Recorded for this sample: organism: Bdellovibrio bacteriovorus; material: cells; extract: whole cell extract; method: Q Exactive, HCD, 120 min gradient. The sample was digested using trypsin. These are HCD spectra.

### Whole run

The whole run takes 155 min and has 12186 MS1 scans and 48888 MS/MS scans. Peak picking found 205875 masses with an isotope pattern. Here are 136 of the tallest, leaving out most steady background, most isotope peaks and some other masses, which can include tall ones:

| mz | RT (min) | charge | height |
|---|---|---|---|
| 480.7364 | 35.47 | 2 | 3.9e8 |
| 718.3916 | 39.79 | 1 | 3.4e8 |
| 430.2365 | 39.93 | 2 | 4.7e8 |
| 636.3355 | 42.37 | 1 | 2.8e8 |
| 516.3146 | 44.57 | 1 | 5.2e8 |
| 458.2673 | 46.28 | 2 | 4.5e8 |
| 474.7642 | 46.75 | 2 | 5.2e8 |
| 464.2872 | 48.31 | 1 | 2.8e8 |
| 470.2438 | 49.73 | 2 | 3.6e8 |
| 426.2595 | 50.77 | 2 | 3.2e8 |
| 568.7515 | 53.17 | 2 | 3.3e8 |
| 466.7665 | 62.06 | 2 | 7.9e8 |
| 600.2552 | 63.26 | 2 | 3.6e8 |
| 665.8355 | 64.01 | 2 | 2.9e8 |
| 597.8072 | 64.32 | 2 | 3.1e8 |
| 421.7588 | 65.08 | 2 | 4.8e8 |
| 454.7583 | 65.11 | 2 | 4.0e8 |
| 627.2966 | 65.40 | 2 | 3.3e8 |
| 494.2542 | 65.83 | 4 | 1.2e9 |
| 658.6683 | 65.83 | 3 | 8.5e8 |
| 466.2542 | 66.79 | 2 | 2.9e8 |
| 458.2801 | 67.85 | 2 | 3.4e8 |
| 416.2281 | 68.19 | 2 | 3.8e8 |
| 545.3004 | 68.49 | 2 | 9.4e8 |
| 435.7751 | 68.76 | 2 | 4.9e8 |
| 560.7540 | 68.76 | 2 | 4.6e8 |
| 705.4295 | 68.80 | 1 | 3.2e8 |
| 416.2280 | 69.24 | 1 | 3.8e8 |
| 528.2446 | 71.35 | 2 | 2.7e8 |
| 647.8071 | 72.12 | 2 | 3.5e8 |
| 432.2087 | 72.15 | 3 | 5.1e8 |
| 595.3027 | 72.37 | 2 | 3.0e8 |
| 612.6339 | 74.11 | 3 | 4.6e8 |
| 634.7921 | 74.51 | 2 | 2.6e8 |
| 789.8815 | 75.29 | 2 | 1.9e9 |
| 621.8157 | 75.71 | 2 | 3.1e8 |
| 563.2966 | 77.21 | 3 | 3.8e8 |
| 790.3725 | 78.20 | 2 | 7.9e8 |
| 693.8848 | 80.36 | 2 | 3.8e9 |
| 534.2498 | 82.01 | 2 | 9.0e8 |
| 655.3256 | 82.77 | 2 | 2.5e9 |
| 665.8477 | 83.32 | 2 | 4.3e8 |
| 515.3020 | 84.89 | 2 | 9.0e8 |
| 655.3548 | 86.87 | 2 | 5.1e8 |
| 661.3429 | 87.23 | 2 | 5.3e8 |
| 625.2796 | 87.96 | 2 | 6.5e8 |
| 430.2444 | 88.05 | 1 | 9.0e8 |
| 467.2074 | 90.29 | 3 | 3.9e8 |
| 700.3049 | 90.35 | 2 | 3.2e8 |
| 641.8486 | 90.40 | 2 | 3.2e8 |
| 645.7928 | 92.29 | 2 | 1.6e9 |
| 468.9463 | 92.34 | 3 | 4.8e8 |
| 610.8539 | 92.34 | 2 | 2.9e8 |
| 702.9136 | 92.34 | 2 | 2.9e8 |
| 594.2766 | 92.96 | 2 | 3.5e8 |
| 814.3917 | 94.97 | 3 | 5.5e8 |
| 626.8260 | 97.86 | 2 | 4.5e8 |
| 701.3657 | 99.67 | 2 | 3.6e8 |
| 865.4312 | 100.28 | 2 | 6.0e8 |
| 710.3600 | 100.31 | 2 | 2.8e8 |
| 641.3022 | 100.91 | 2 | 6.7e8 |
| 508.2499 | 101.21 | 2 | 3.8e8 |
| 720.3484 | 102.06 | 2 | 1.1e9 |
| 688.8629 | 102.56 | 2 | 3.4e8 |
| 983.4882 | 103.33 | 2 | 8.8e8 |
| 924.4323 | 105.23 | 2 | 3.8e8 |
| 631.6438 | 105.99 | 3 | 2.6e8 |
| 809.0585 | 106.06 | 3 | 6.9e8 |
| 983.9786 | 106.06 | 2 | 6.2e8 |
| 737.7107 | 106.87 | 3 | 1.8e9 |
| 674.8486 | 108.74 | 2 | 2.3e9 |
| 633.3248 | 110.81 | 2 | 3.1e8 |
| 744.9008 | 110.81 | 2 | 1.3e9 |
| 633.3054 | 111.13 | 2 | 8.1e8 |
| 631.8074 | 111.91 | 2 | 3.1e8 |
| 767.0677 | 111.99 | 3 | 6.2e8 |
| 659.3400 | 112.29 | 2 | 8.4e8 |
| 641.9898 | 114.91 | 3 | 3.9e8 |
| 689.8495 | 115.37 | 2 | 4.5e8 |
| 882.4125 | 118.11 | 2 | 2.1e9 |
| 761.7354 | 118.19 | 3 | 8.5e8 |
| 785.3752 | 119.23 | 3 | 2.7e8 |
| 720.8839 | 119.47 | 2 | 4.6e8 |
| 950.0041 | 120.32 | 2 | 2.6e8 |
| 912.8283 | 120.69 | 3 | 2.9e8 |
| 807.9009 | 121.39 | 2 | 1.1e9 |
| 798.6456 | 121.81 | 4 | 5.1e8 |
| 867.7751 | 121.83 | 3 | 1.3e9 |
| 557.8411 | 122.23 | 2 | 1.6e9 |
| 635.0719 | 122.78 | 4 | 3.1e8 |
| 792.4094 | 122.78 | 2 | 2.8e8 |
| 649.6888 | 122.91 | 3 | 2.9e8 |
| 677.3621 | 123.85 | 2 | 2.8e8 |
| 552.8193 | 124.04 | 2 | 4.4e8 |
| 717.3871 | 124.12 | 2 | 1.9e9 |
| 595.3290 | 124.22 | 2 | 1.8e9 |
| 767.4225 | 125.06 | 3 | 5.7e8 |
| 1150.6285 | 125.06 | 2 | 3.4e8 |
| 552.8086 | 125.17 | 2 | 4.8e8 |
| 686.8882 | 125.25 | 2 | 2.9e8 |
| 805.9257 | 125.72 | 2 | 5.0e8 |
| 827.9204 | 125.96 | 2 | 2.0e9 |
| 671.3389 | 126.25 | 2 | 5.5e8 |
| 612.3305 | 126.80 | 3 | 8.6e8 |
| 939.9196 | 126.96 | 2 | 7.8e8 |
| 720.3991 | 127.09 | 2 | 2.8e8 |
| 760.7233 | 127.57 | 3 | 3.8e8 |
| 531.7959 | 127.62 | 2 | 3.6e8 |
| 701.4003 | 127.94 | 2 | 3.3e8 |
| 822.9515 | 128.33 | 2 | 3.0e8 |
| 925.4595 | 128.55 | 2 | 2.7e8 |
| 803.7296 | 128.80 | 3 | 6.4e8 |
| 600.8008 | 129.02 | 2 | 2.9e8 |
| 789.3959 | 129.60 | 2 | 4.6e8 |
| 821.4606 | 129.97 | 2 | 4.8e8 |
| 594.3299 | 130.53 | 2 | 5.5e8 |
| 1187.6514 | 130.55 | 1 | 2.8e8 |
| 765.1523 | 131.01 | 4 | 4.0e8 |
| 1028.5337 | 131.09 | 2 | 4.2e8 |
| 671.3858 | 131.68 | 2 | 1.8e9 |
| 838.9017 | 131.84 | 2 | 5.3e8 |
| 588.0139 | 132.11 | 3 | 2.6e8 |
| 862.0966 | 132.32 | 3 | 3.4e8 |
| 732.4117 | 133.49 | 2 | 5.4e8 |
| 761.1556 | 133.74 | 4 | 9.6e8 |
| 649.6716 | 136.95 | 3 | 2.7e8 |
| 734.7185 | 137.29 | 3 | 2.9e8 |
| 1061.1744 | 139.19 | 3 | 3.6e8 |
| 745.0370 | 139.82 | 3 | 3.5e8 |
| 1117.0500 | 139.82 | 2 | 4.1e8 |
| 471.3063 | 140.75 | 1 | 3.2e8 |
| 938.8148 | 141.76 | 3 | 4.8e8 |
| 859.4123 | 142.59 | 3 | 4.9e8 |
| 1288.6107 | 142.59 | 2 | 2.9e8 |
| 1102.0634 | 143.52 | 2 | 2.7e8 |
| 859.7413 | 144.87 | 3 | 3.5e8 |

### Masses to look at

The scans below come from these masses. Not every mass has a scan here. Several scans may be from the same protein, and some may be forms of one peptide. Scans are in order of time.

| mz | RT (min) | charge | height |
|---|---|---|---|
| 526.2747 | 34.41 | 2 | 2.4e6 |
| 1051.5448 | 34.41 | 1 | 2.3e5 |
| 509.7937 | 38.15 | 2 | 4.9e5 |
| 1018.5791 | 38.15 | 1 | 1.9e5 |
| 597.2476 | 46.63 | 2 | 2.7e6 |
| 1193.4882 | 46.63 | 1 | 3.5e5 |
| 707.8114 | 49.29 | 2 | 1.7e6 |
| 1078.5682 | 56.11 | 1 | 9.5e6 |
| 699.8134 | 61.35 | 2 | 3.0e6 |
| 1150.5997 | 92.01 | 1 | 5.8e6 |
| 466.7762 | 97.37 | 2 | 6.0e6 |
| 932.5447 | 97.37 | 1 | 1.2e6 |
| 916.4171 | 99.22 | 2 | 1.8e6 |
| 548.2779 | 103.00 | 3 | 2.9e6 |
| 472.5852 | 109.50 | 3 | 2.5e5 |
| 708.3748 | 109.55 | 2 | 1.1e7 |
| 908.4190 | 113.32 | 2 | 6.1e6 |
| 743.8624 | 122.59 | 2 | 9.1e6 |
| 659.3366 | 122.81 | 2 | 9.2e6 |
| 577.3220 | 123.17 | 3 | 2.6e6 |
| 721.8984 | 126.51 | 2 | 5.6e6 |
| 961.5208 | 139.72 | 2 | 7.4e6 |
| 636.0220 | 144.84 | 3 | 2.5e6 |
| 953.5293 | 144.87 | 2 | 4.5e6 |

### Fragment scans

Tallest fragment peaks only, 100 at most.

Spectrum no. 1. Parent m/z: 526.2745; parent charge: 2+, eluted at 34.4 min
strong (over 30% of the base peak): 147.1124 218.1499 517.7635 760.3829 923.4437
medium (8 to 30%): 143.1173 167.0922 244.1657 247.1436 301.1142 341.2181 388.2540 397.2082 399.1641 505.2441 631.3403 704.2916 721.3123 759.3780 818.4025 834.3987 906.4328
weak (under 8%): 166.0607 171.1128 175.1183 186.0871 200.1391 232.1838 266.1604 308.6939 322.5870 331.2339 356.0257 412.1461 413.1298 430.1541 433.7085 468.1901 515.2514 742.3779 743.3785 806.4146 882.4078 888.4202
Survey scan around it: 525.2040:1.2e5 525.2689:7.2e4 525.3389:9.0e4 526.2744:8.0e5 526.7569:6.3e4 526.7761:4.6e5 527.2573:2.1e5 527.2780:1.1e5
Call: KYENEGIAK
Confidence in the match: 0.99
From: 3-methylcrotonoyl-CoA carboxylase beta subunit (mccB, Q6MHG5)
Fragment matches:
m/z 143.1173: int GI-CO
m/z 147.1124: y1
m/z 171.1128: int GI
m/z 200.1391: y2-H2O
m/z 218.1499: y2
m/z 301.1142: int NEG
m/z 331.2339: y3
m/z 388.2540: y4
m/z 430.1541: int ENEG
m/z 517.7635: precursor-NH3^2
m/z 631.3403: y6
m/z 704.2916: b6-NH3
m/z 721.3123: b6
m/z 742.3779: y7-H2O
m/z 760.3829: y7
m/z 834.3987: b7
m/z 923.4437: y8

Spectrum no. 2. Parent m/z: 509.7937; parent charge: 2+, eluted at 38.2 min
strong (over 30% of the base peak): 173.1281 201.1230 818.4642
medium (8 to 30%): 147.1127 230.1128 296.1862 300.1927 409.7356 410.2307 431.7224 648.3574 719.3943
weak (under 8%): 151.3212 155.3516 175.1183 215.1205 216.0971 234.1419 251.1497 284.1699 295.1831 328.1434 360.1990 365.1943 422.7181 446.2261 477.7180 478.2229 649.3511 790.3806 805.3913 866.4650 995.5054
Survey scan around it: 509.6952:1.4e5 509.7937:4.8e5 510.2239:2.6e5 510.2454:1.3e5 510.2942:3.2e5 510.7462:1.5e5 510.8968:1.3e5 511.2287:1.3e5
Call: SIVAHLNHK
Confidence in the match: 0.99
From: 3-methylcrotonoyl-CoA carboxylase beta subunit (mccB, Q6MHG5)
Fragment matches:
m/z 147.1127: y1
m/z 173.1281: a2
m/z 201.1230: b2
m/z 251.1497: int HL
m/z 284.1699: y2
m/z 300.1927: b3
m/z 360.1990: y6^2
m/z 365.1943: int HLN
m/z 409.7356: y7^2
m/z 648.3574: y5
m/z 719.3943: y6
m/z 818.4642: y7

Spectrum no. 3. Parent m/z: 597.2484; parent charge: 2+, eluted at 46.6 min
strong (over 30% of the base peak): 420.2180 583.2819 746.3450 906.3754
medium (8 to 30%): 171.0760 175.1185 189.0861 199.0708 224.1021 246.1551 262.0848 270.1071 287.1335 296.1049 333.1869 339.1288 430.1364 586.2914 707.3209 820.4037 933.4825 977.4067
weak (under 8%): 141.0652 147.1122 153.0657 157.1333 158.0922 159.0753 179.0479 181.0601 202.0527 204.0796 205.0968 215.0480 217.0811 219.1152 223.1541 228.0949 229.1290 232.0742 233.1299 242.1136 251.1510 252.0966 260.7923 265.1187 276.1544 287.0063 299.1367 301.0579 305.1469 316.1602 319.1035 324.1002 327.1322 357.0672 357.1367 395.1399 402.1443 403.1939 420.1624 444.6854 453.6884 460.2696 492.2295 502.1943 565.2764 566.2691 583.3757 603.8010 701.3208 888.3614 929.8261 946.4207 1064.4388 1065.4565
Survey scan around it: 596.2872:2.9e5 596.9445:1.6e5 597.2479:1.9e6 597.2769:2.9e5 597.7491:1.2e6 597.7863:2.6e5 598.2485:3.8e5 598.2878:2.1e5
Call: ESAC(cam)YYSSAR
Confidence in the match: 0.99
From: 3-methylcrotonoyl-CoA carboxylase beta subunit (mccB, Q6MHG5)
Fragment matches:
m/z 141.0652: int SA-H2O
m/z 158.0922: y1-NH3
m/z 159.0753: int SA
m/z 175.1185: y1
m/z 189.0861: a2
m/z 199.0708: b2-H2O
m/z 204.0796: int AC(cam)-CO
m/z 217.0811: b2
m/z 229.1290: y2-NH3
m/z 232.0742: int AC(cam)
m/z 246.1551: y2
m/z 270.1071: b3-H2O
m/z 296.1049: int C(cam)Y-CO
m/z 299.1367: int YY-CO
m/z 316.1602: y3-NH3
m/z 319.1035: int SAC(cam)
m/z 324.1002: int C(cam)Y
m/z 327.1322: int YY
m/z 333.1869: y3
m/z 395.1399: int AC(cam)Y
m/z 403.1939: y4-NH3
m/z 420.2180: y4
m/z 430.1364: b4-H2O
m/z 444.6854: y7-H2O^2
m/z 453.6884: y7^2
m/z 565.2764: y5-H2O
m/z 583.2819: y5
m/z 746.3450: y6
m/z 888.3614: y7-H2O
m/z 906.3754: y7
m/z 977.4067: y8
m/z 1064.4388: y9
Likely interfering peptide: GGM(ox)ILTNSEEK, 2+, precursor 597.79. Ions: y1 147.1122, b3 262.0848, y2 276.1544, y4 492.2295, y6 707.3209, y7 820.4037, y8 933.4825

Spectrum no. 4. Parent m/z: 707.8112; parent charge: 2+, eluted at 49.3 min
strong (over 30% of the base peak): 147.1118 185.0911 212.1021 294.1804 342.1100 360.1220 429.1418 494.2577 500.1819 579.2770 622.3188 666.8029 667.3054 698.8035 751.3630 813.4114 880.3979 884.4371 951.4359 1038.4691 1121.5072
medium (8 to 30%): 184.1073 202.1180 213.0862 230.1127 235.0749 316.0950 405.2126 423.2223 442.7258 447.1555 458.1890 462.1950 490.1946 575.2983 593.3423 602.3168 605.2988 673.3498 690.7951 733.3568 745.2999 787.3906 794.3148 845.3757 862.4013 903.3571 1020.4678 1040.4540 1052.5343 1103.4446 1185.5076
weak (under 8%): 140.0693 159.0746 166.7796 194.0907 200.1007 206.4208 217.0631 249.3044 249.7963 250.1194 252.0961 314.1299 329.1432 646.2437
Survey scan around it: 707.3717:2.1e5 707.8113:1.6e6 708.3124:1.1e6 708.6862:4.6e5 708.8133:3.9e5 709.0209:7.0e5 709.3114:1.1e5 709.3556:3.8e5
Call: QTM(ox)SAEEQAEFK
Confidence in the match: 0.99
From: 3-methylcrotonoyl-CoA carboxylase beta subunit (mccB, Q6MHG5)
Fragment matches:
m/z 147.1118: y1
m/z 159.0746: int SA
m/z 200.1007: int QA
m/z 202.1180: a2
m/z 212.1021: b2-H2O
m/z 213.0862: b2-NH3
m/z 217.0631: int M(ox)S-H2O
m/z 230.1127: b2
m/z 235.0749: int M(ox)S
m/z 294.1804: y2
m/z 329.1432: int EQA
m/z 360.1220: b3-NH3
m/z 405.2126: y3-H2O
m/z 423.2223: y3
m/z 447.1555: b4-NH3
m/z 458.1890: int AEEQ
m/z 494.2577: y4
m/z 605.2988: y5-NH3
m/z 622.3188: y5
m/z 646.2437: b6-H2O
m/z 698.8035: precursor-H2O^2
m/z 733.3568: y6-H2O
m/z 751.3630: y6
m/z 862.4013: y7-H2O
m/z 880.3979: y7
m/z 903.3571: b8-H2O
m/z 951.4359: y8
m/z 1020.4678: y9-H2O
m/z 1038.4691: y9
m/z 1103.4446: b10-H2O
m/z 1121.5072: y10-CH4SO
m/z 1185.5076: y10

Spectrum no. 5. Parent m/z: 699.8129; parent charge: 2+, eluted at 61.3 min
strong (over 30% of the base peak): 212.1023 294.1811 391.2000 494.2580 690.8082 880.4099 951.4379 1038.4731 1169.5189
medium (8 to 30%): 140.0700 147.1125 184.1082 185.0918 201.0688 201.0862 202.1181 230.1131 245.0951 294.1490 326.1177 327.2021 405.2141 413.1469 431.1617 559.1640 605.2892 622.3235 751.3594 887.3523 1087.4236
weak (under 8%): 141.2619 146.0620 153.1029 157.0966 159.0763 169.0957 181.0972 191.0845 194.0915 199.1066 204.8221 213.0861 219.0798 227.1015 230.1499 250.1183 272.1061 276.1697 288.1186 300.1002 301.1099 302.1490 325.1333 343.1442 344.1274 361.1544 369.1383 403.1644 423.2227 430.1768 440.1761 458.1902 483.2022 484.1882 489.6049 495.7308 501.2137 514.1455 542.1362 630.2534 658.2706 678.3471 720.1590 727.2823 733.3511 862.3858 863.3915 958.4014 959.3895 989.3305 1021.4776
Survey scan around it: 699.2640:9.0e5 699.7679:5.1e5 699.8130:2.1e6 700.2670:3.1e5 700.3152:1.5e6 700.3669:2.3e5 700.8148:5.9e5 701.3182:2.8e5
Against scan 4, this peptide measures about 16.00 Da lighter. Recurring here: that scan's y2, y3, y4, y5, y6, y7, y8 and y9. Shifted by that mass: scan 4's y10 to 1169.5189.
Call: QTMSAEEQAEFK
Confidence in the match: 0.99
From: 3-methylcrotonoyl-CoA carboxylase beta subunit (mccB, Q6MHG5)
Fragment matches:
m/z 147.1125: y1
m/z 159.0763: int SA
m/z 191.0845: int MS-CO
m/z 201.0688: int MS-H2O
m/z 201.0862: int AE
m/z 202.1181: a2
m/z 212.1023: b2-H2O
m/z 213.0861: b2-NH3
m/z 219.0798: int MS
m/z 230.1131: b2
m/z 276.1697: y2-H2O
m/z 288.1186: int SAE
m/z 294.1811: y2
m/z 343.1442: b3-H2O
m/z 344.1274: b3-NH3
m/z 361.1544: b3
m/z 405.2141: y3-H2O
m/z 423.2227: y3
m/z 430.1768: b4-H2O
m/z 431.1617: b4-NH3
m/z 458.1902: int AEEQ
m/z 494.2580: y4
m/z 501.2137: b5-H2O
m/z 605.2892: y5-NH3
m/z 622.3235: y5
m/z 630.2534: b6-H2O
m/z 690.8082: precursor-H2O^2
m/z 733.3511: y6-H2O
m/z 751.3594: y6
m/z 862.3858: y7-H2O
m/z 863.3915: y7-H2O M+1
m/z 880.4099: y7
m/z 887.3523: b8-H2O
m/z 951.4379: y8
m/z 958.4014: b9-H2O
m/z 959.3895: b9-NH3
m/z 1038.4731: y9
m/z 1087.4236: b10-H2O
m/z 1169.5189: y10

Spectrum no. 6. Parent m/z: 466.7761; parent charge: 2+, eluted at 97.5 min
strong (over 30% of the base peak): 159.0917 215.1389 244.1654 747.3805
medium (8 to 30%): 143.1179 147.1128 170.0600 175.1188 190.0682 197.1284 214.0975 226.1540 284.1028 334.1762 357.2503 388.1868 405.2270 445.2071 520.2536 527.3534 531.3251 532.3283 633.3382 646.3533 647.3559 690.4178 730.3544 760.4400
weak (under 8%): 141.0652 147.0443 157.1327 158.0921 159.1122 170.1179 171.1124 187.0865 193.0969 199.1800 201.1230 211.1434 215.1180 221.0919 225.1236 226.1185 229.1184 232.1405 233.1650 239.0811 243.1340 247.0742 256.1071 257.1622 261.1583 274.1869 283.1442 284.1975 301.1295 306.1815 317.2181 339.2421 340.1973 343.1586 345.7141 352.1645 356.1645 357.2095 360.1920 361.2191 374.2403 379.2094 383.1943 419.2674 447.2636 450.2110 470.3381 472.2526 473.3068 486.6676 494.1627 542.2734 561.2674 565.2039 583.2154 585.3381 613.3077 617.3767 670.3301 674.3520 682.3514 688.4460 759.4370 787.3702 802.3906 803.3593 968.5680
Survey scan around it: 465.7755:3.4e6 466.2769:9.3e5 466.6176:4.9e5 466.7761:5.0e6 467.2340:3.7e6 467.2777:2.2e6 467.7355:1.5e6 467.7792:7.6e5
Call: ELYGIIPK
Confidence in the match: 0.99
From: 3-methylcrotonoyl-CoA carboxylase beta subunit (mccB, Q6MHG5)
Fragment matches:
m/z 147.1128: y1
m/z 215.1389: a2
m/z 225.1236: b2-H2O
m/z 226.1540: y2-H2O
m/z 243.1340: b2
m/z 244.1654: y2
m/z 334.1762: int LYG
m/z 339.2421: y3-H2O
m/z 345.7141: y6^2
m/z 357.2503: y3
m/z 388.1868: b3-H2O
m/z 445.2071: b4-H2O
m/z 447.2636: int LYGI
m/z 470.3381: y4
m/z 527.3534: y5
m/z 690.4178: y6
Likely interfering peptide: GLIDGISVR, 2+, precursor 465.27. Ions: b2 171.1124, y1 175.1188, y2 274.1869, b3 284.1975, y3 361.2191, y5 531.3251, y6 646.3533, y7 759.4370

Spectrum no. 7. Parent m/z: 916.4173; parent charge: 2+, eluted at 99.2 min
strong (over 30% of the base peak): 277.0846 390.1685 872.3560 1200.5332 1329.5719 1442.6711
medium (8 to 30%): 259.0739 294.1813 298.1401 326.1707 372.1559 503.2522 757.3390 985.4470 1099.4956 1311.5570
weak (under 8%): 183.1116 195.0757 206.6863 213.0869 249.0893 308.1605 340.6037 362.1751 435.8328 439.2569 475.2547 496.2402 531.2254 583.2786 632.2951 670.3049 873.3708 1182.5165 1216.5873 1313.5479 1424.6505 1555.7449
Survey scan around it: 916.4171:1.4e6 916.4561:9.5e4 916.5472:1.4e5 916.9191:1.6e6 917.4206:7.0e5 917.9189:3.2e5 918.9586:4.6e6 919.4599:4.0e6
Call: M(ox)EILETNIDSSSSDFK
Confidence in the match: 0.99
From: 3-methylcrotonoyl-CoA carboxylase beta subunit (mccB, Q6MHG5)
Fragment matches:
m/z 213.0869: b2-CH4SO
m/z 249.0893: a2
m/z 259.0739: b2-H2O
m/z 277.0846: b2
m/z 294.1813: y2
m/z 326.1707: b3-CH4SO
m/z 362.1751: a3
m/z 372.1559: b3-H2O
m/z 390.1685: b3
m/z 439.2569: b4-CH4SO
m/z 475.2547: a4
m/z 496.2402: y4
m/z 503.2522: b4
m/z 583.2786: y5
m/z 632.2951: b5
m/z 670.3049: y6
m/z 757.3390: y7
m/z 872.3560: y8
m/z 985.4470: y9
m/z 1099.4956: y10
m/z 1182.5165: y11-H2O
m/z 1200.5332: y11
m/z 1311.5570: y12-H2O
m/z 1329.5719: y12
m/z 1424.6505: y13-H2O
m/z 1442.6711: y13
m/z 1555.7449: y14

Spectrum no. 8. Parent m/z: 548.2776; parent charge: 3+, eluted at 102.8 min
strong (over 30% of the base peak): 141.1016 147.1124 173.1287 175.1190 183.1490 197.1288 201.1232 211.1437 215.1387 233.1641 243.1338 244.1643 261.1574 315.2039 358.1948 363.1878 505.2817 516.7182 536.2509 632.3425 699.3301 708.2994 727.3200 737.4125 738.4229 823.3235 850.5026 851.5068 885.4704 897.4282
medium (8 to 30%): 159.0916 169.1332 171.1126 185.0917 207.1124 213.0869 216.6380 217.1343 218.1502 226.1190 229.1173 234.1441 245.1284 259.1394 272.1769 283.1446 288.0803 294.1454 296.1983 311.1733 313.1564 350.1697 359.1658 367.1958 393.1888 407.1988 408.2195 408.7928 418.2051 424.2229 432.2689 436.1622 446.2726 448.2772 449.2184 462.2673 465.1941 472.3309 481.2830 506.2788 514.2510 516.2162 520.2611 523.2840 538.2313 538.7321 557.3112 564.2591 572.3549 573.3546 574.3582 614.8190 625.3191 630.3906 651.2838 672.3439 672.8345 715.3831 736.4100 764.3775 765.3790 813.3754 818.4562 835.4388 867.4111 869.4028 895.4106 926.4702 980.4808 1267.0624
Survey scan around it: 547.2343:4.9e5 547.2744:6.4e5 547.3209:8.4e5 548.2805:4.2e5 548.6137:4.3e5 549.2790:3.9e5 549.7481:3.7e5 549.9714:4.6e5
Call: IWDDGIIDPADTRR
Confidence in the match: 0.45
Competing matches: LWDDGIIDPADTRR [0.45]
I/L variants: identical fragment masses.
From: 3-methylcrotonoyl-CoA carboxylase beta subunit (mccB, Q6MHG5)
Fragment matches (first sequence):
m/z 159.0916: immonium W
m/z 175.1190: y1
m/z 216.6380: y3^2
m/z 272.1769: a2
m/z 358.1948: y6^2
m/z 407.1988: y7-NH3^2
m/z 432.2689: y3
m/z 557.3112: y10^2
m/z 614.8190: y11^2
m/z 672.3439: y12^2
m/z 715.3831: y6
m/z 765.3790: y13^2
m/z 813.3754: y7-NH3
m/z 926.4702: y8-NH3

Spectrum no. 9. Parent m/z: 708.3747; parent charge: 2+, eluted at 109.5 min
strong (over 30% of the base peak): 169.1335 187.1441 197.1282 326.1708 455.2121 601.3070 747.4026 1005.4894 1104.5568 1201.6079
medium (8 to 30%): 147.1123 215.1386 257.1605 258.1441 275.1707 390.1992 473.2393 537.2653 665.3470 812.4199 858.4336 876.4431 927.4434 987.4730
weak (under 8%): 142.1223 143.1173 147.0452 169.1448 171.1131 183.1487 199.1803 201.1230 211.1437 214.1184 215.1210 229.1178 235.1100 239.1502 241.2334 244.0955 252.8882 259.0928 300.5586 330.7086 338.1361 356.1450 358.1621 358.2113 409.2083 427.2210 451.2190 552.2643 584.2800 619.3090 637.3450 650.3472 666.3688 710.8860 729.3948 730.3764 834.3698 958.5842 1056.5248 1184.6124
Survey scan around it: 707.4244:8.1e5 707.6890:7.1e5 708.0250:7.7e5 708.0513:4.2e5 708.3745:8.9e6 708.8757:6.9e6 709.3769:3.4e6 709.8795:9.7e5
Call: TLPVEEPLFDQK
Confidence in the match: 0.99
From: 3-methylcrotonoyl-CoA carboxylase beta subunit (mccB, Q6MHG5)
Fragment matches:
m/z 147.1123: y1
m/z 183.1487: int LP-CO
m/z 187.1441: a2
m/z 197.1282: b2-H2O
m/z 201.1230: int VE-CO
m/z 211.1437: int LP
m/z 215.1386: b2
m/z 229.1178: int VE
m/z 257.1605: y2-H2O
m/z 258.1441: y2-NH3
m/z 259.0928: int EE
m/z 275.1707: y2
m/z 326.1708: int PVE
m/z 338.1361: int EEP-H2O
m/z 356.1450: int EEP
m/z 358.1621: int VEE
m/z 358.2113: int PLF
m/z 390.1992: y3
m/z 455.2121: int PVEE
m/z 473.2393: int PLFD
m/z 537.2653: y4
m/z 552.2643: int PVEEP
m/z 601.3070: y10^2
m/z 650.3472: y5
m/z 665.3470: int PVEEPL
m/z 729.3948: y6-H2O
m/z 730.3764: y6-NH3
m/z 747.4026: y6
m/z 858.4336: y7-H2O
m/z 876.4431: y7
m/z 987.4730: y8-H2O
m/z 1005.4894: y8
m/z 1104.5568: y9
m/z 1201.6079: y10

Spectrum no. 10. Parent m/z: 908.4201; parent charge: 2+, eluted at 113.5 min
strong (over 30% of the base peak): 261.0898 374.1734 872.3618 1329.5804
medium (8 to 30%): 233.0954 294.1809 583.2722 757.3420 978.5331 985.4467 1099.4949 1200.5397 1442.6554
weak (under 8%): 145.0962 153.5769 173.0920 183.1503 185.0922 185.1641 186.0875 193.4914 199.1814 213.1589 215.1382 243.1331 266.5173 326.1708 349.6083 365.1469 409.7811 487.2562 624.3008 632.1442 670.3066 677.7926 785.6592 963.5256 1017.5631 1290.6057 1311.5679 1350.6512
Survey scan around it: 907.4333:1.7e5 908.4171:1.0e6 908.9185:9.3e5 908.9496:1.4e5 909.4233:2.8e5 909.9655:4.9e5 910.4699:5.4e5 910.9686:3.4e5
Relative to scan 7, this peptide measures about 15.99 Da lighter. The peaks in common include scan 7's y6, y7, y8, y9, y10, y11, y12 and y13. Shifted by that mass: that scan's b2 to 261.0898, b3 to 374.1734, b4 to 487.2562.
Call: MEILETNIDSSSSDFK
Confidence in the match: 0.99
From: 3-methylcrotonoyl-CoA carboxylase beta subunit (mccB, Q6MHG5)
Fragment matches:
m/z 215.1382: int EI-CO
m/z 233.0954: a2
m/z 243.1331: int EI
m/z 261.0898: b2
m/z 294.1809: y2
m/z 374.1734: b3
m/z 487.2562: b4
m/z 583.2722: y5
m/z 670.3066: y6
m/z 757.3420: y7
m/z 872.3618: y8
m/z 985.4467: y9
m/z 1099.4949: y10
m/z 1200.5397: y11
m/z 1311.5679: y12-H2O
m/z 1329.5804: y12
m/z 1442.6554: y13

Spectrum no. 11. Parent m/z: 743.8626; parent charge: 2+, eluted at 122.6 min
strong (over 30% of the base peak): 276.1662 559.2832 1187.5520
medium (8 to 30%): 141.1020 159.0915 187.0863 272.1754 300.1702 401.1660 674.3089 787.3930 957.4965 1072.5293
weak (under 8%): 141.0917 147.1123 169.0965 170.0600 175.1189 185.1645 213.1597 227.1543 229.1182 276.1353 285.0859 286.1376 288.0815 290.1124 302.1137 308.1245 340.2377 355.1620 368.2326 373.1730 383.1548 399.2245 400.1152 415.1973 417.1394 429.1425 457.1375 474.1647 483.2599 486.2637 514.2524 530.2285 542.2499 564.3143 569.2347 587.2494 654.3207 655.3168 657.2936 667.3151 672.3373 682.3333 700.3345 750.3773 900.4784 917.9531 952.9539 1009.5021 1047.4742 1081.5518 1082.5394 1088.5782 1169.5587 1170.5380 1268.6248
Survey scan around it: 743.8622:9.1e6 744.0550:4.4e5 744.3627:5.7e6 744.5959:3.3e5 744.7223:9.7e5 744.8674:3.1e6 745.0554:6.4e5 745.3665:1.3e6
Call: IWDDGIIDPADTR
Confidence in the match: 0.50
Competing matches: LWDDGIIDPADTR [0.50]
I/L variants: identical fragment masses.
From: 3-methylcrotonoyl-CoA carboxylase beta subunit (mccB, Q6MHG5)
Fragment matches (first sequence):
m/z 141.1020: int PA-CO
m/z 159.0915: immonium W
m/z 169.0965: int PA
m/z 175.1189: y1
m/z 229.1182: int ID
m/z 272.1754: a2
m/z 276.1662: y2
m/z 286.1376: int DGI
m/z 288.0815: int DDG
m/z 300.1702: b2
m/z 302.1137: int WD
m/z 399.2245: int DGII
m/z 401.1660: int DDGI
m/z 415.1973: b3
m/z 417.1394: int WDD
m/z 474.1647: int WDDG
m/z 530.2285: b4
m/z 559.2832: y5
m/z 569.2347: b5-H2O
m/z 587.2494: b5
m/z 672.3373: a6
m/z 674.3089: y6
m/z 700.3345: b6
m/z 787.3930: y7
m/z 900.4784: y8
m/z 957.4965: y9
m/z 1072.5293: y10
m/z 1187.5520: y11

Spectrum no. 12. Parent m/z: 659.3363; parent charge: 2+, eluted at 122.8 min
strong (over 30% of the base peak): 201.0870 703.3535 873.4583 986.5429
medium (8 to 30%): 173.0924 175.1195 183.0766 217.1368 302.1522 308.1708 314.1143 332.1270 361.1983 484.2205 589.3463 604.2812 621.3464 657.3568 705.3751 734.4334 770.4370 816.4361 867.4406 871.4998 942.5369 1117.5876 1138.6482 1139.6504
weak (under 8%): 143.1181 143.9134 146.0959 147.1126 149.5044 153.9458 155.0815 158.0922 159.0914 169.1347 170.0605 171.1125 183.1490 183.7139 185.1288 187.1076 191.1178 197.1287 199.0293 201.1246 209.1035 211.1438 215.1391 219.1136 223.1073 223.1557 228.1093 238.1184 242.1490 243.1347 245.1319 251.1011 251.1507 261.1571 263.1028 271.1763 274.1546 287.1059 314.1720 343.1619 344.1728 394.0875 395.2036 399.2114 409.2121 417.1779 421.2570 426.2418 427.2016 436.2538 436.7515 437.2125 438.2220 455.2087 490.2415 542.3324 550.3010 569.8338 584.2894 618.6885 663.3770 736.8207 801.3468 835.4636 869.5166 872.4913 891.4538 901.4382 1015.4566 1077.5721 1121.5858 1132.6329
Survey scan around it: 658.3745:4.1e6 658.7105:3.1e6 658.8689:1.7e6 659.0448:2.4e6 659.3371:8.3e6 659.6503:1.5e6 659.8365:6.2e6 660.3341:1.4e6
Call: EAMLGIVNEWR
Confidence in the match: 0.99
From: 3-methylcrotonoyl-CoA carboxylase beta subunit (mccB, Q6MHG5)
Fragment matches:
m/z 158.0922: y1-NH3
m/z 159.0914: immonium W
m/z 173.0924: a2
m/z 175.1195: y1
m/z 183.0766: b2-H2O
m/z 201.0870: b2
m/z 217.1368: int ML-CO
m/z 245.1319: int ML
m/z 302.1522: int MLG
m/z 314.1143: b3-H2O
m/z 332.1270: b3
m/z 343.1619: int VNE
m/z 344.1728: y2-NH3
m/z 361.1983: y2
m/z 427.2016: b4-H2O
m/z 484.2205: b5-H2O
m/z 490.2415: y3
m/z 604.2812: y4
m/z 703.3535: y5
m/z 816.4361: y6
m/z 873.4583: y7
m/z 986.5429: y8
m/z 1117.5876: y9
Likely interfering peptide: LGHIELATPVAHIWFLR, 3+, precursor 658.38. Ions: b2 171.1125, b3 308.1708, b4 421.2570, b5 550.3010, y4 621.3464, y5 734.4334, b8 835.4636, y6 871.4998, y7 942.5369, y9 1138.6482

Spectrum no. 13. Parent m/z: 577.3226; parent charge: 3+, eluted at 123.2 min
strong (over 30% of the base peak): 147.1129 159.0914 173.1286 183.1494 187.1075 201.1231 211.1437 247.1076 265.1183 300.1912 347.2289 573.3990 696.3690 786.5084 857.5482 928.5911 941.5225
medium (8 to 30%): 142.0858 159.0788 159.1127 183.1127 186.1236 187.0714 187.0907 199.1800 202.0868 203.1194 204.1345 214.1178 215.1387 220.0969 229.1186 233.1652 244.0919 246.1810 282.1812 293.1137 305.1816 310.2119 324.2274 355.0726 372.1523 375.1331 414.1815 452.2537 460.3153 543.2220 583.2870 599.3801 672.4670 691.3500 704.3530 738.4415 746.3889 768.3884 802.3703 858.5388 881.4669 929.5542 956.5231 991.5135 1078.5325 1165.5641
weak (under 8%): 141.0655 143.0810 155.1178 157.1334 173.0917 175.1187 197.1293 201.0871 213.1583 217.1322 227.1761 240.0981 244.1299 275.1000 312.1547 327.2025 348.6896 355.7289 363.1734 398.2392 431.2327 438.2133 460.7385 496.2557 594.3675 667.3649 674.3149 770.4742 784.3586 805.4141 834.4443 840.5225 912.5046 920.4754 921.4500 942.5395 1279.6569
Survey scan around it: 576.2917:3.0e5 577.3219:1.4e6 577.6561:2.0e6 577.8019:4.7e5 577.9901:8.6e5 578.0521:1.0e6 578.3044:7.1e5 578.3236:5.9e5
Call: ISVMGGEQAANVLLTVK
Confidence in the match: 0.99
From: 3-methylcrotonoyl-CoA carboxylase beta subunit (mccB, Q6MHG5)
Fragment matches:
m/z 147.1129: y1
m/z 173.1286: a2
m/z 183.1127: b2-H2O
m/z 201.1231: b2
m/z 244.0919: int GGE
m/z 246.1810: y2
m/z 282.1812: b3-H2O
m/z 300.1912: b3
m/z 327.2025: int NVL
m/z 347.2289: y3
m/z 372.1523: int GGEQ
m/z 375.1331: int MGGE
m/z 398.2392: int ANVL
m/z 431.2327: b4
m/z 460.3153: y4
m/z 573.3990: y5
m/z 672.4670: y6
m/z 674.3149: b7
m/z 784.3586: b8-H2O
m/z 786.5084: y7
m/z 802.3703: b8
m/z 840.5225: y8-NH3
m/z 857.5482: y8
m/z 928.5911: y9

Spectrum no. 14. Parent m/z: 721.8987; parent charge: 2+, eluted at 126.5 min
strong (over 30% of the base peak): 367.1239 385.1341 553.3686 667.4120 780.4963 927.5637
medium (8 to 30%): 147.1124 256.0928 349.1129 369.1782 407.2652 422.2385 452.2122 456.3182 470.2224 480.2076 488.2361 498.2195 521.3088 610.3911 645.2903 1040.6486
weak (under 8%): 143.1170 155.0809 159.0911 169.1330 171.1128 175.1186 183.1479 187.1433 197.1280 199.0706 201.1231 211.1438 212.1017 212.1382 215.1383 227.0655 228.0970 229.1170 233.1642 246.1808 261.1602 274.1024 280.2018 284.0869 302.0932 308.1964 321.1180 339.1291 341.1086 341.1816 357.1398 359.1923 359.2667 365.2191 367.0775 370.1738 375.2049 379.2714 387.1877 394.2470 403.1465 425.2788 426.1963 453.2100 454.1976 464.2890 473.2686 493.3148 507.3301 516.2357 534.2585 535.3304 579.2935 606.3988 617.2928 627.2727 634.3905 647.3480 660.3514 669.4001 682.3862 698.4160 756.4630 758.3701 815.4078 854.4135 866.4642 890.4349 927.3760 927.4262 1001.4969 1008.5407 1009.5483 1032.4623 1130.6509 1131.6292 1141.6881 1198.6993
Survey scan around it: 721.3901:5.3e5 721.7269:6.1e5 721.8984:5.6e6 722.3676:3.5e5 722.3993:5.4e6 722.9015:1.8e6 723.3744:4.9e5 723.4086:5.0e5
Call: EN(deam)GTIFLGGPPLVK
Confidence in the match: 0.98
From: 3-methylcrotonoyl-CoA carboxylase beta subunit (mccB, Q6MHG5)
Fragment matches:
m/z 143.1170: int LG-CO
m/z 147.1124: y1
m/z 155.0809: int GP
m/z 171.1128: int LG
m/z 183.1479: int PL-CO
m/z 187.1433: int TI-CO
m/z 197.1280: int TI-H2O
m/z 211.1438: int PL
m/z 212.1017: int GGP
m/z 215.1383: int TI
m/z 227.0655: b2-H2O
m/z 233.1642: int IF-CO
m/z 246.1808: y2
m/z 261.1602: int IF
m/z 274.1024: a3
m/z 284.0869: b3-H2O
m/z 302.0932: b3
m/z 308.1964: int PPL
m/z 359.2667: y3
m/z 365.2191: int GPPL
m/z 375.2049: int FLGG
m/z 385.1341: b4-H2O
m/z 387.1877: int N(deam)GTI
m/z 403.1465: b4
m/z 407.2652: int PPLV
m/z 456.3182: y4
m/z 464.2890: y9^2
m/z 488.2361: a5
m/z 498.2195: b5-H2O
m/z 516.2357: b5
m/z 553.3686: y5
m/z 610.3911: y6
m/z 645.2903: b6-H2O
m/z 667.4120: y7
m/z 758.3701: b7-H2O
m/z 780.4963: y8
m/z 890.4349: b9
m/z 927.5637: y9
m/z 1040.6486: y10
m/z 1141.6881: y11

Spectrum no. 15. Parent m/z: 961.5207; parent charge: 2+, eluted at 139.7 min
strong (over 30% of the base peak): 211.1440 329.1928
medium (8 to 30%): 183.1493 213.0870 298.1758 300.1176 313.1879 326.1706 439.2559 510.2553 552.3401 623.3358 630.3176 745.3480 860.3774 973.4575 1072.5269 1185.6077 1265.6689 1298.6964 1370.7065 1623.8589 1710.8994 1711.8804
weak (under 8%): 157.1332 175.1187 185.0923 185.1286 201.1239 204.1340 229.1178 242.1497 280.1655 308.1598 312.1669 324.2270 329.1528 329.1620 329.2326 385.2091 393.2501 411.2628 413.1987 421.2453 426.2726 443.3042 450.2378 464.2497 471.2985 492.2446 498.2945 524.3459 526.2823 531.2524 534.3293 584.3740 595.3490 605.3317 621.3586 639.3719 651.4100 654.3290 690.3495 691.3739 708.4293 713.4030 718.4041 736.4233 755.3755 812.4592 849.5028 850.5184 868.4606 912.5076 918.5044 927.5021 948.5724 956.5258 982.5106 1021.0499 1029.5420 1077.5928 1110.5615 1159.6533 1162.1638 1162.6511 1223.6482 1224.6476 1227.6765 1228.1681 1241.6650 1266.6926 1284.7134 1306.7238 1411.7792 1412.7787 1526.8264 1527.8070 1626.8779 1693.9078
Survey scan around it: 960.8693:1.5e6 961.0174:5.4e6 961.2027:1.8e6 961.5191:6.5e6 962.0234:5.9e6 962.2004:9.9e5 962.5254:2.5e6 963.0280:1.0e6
Call: PLSPDILLVLDDVSDPGR at M+1
Confidence in the match: 0.90
From: Lon protease 2 (lon2, Q6MGP8)
Fragment matches:
m/z 175.1187: y1
m/z 183.1493: a2
m/z 185.0923: int SP
m/z 201.1239: int LS
m/z 211.1440: b2
m/z 213.0870: int PD
m/z 280.1655: b3-H2O
m/z 298.1758: b3
m/z 300.1176: int SPD
m/z 312.1669: y3-NH3
m/z 329.1928: y3
m/z 492.2446: b5-H2O
m/z 510.2553: b5
m/z 531.2524: y5
m/z 595.3490: a6
m/z 605.3317: b6-H2O
m/z 623.3358: b6
m/z 630.3176: y6
m/z 651.4100: int PDILLV
m/z 708.4293: a7
m/z 736.4233: b7
m/z 745.3480: y7
m/z 849.5028: b8
m/z 860.3774: y8
m/z 948.5724: b9
m/z 973.4575: y9
m/z 1072.5269: y10
m/z 1185.6077: y11
m/z 1298.6964: y12
m/z 1411.7792: y13
m/z 1412.7787: y13 M+1
m/z 1623.8589: y15
m/z 1710.8994: y16
Likely interfering peptide: EVPLIFLQNITGFM(ox)VGK, 2+, precursor 961.53. Ions: y2 204.1340, b2 229.1178, b3 326.1706, b4 439.2559, y4 450.2378, b5 552.3401, y6 654.3290, y7 755.3755, y8 868.4606, y10 1110.5615, y11 1223.6482, y12 1370.7065

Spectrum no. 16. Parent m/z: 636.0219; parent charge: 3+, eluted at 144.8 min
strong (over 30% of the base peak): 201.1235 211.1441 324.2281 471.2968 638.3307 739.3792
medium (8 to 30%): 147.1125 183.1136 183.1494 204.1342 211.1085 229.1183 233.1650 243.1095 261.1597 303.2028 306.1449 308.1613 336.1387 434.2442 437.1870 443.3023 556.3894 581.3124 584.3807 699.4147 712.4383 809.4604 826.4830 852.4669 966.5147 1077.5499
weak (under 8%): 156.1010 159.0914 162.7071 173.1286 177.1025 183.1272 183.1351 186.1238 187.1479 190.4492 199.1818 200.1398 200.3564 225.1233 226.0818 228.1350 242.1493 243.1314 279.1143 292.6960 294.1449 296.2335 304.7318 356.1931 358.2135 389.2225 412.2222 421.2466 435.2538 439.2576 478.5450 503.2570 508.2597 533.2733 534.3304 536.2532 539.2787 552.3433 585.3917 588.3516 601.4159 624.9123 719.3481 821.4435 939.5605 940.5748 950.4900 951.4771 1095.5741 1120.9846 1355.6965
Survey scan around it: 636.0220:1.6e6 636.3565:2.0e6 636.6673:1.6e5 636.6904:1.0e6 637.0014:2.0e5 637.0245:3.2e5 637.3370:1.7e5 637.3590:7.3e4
Call: EVPLIFLQNITGFMVGK
Confidence in the match: 0.99
From: 3-methylcrotonoyl-CoA carboxylase beta subunit (mccB, Q6MHG5)
Fragment matches:
m/z 147.1125: y1
m/z 183.1494: int PL-CO
m/z 186.1238: y2-H2O
m/z 200.1398: int NI-CO
m/z 201.1235: a2
m/z 204.1342: y2
m/z 211.1085: b2-H2O
m/z 211.1441: int PL
m/z 228.1350: int NI
m/z 229.1183: b2
m/z 233.1650: int IF-CO
m/z 242.1493: int LQ
m/z 243.1095: int QN
m/z 261.1597: int IF
m/z 279.1143: int FM
m/z 303.2028: y3
m/z 306.1449: int TGF
m/z 308.1613: b3-H2O
m/z 324.2281: int PLI
m/z 336.1387: int GFM
m/z 356.1931: int LQN
m/z 421.2466: b4-H2O
m/z 434.2442: y4
m/z 437.1870: int TGFM
m/z 439.2576: b4
m/z 471.2968: int PLIF
m/z 534.3304: b5-H2O
m/z 539.2787: y10-NH3^2
m/z 552.3433: b5
m/z 581.3124: y5
m/z 584.3807: int PLIFL
m/z 638.3307: y6
m/z 699.4147: b6
m/z 712.4383: int PLIFLQ
m/z 739.3792: y7
m/z 852.4669: y8
m/z 966.5147: y9
m/z 1077.5499: y10-NH3

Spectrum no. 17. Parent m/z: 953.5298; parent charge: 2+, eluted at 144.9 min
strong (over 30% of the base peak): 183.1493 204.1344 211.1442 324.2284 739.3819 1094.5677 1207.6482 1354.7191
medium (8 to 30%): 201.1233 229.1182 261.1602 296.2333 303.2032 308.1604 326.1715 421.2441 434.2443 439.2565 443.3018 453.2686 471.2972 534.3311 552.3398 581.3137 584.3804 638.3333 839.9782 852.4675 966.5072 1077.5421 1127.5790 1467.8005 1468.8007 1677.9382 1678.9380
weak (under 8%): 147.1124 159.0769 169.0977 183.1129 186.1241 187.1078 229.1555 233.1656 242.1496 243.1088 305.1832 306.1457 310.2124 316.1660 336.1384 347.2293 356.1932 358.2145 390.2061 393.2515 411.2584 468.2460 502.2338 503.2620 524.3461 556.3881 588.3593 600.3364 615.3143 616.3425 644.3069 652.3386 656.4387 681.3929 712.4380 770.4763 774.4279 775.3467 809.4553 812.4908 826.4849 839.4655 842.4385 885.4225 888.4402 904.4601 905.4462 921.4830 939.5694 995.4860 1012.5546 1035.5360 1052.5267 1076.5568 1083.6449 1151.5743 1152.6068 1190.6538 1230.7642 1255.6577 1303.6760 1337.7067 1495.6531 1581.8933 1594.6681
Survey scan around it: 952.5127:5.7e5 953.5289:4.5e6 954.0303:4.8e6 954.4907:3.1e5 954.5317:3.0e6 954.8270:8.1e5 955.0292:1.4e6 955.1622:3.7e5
The same neutral mass as scan 16, at another charge and at about the same time. Shared peaks include that scan's y2, y3, y4, y5, y6, y7, y8 and y9.
Call: EVPLIFLQNITGFMVGK
Confidence in the match: 0.99
From: 3-methylcrotonoyl-CoA carboxylase beta subunit (mccB, Q6MHG5)
Fragment matches:
m/z 147.1124: y1
m/z 159.0769: int TG
m/z 183.1493: int PL-CO
m/z 186.1241: y2-H2O
m/z 187.1078: y2-NH3
m/z 201.1233: a2
m/z 204.1344: y2
m/z 211.1442: int PL
m/z 229.1182: b2
m/z 233.1656: int IF-CO
m/z 242.1496: int LQ
m/z 243.1088: int QN
m/z 261.1602: int IF
m/z 303.2032: y3
m/z 306.1457: int TGF
m/z 308.1604: b3-H2O
m/z 310.2124: int VPL
m/z 324.2284: int PLI
m/z 326.1715: b3
m/z 336.1384: int GFM
m/z 356.1932: int LQN
m/z 411.2584: a4
m/z 421.2441: b4-H2O
m/z 434.2443: y4
m/z 439.2565: b4
m/z 471.2972: int PLIF
m/z 503.2620: int FLQN
m/z 524.3461: a5
m/z 534.3311: b5-H2O
m/z 552.3398: b5
m/z 581.3137: y5
m/z 584.3804: int PLIFL
m/z 638.3333: y6
m/z 681.3929: b6-H2O
m/z 712.4380: int PLIFLQ
m/z 739.3819: y7
m/z 812.4908: b7
m/z 852.4675: y8
m/z 966.5072: y9
m/z 1076.5568: y10-H2O
m/z 1077.5421: y10-NH3
m/z 1094.5677: y10
m/z 1207.6482: y11
m/z 1354.7191: y12
m/z 1467.8005: y13
m/z 1468.8007: y13 M+1
m/z 1677.9382: y15
m/z 1678.9380: y15 M+1

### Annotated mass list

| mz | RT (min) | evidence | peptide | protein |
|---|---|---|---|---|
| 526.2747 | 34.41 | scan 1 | KYENEGIAK | mccB |
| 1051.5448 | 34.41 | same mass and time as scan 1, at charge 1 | KYENEGIAK | mccB |
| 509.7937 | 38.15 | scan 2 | SIVAHLNHK | mccB |
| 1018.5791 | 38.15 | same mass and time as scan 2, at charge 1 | SIVAHLNHK | mccB |
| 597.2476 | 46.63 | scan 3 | ESAC(cam)YYSSAR | mccB |
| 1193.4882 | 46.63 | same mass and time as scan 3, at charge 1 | ESAC(cam)YYSSAR | mccB |
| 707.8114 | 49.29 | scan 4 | QTM(ox)SAEEQAEFK | mccB |
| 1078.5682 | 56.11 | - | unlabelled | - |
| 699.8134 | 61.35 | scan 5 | QTMSAEEQAEFK | mccB |
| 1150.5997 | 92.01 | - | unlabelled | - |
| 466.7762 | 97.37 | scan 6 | ELYGIIPK | mccB |
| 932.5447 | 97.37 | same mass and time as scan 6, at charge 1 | ELYGIIPK | mccB |
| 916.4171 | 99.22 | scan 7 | M(ox)EILETNIDSSSSDFK | mccB |
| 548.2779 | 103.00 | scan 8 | IWDDGIIDPADTRR (I or L uncertain) | mccB |
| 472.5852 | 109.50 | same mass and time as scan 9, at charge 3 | TLPVEEPLFDQK | mccB |
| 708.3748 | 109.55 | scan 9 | TLPVEEPLFDQK | mccB |
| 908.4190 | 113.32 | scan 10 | MEILETNIDSSSSDFK | mccB |
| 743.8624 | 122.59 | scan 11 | IWDDGIIDPADTR (I or L uncertain) | mccB |
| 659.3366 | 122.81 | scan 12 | EAMLGIVNEWR | mccB |
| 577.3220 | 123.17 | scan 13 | ISVMGGEQAANVLLTVK | mccB |
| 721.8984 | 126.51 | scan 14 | EN(deam)GTIFLGGPPLVK | mccB |
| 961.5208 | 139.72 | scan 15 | PLSPDILLVLDDVSDPGR at M+1 | lon2 |
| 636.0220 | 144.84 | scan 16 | EVPLIFLQNITGFMVGK | mccB |
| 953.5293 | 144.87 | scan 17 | EVPLIFLQNITGFMVGK | mccB |

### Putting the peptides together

- Scans 1, 2, 3, 4, 5, 6, 7, 8, 9, 10, 11, 12, 13, 14, 16 and 17: 13 peptides of 3-methylcrotonoyl-CoA carboxylase beta subunit (mccB, Q6MHG5). These scans cover residues 1-16, 20-30, 207-220, 261-269, 276-295, 367-392, 442-458, 467-478 and 488-511 of its 535 residues.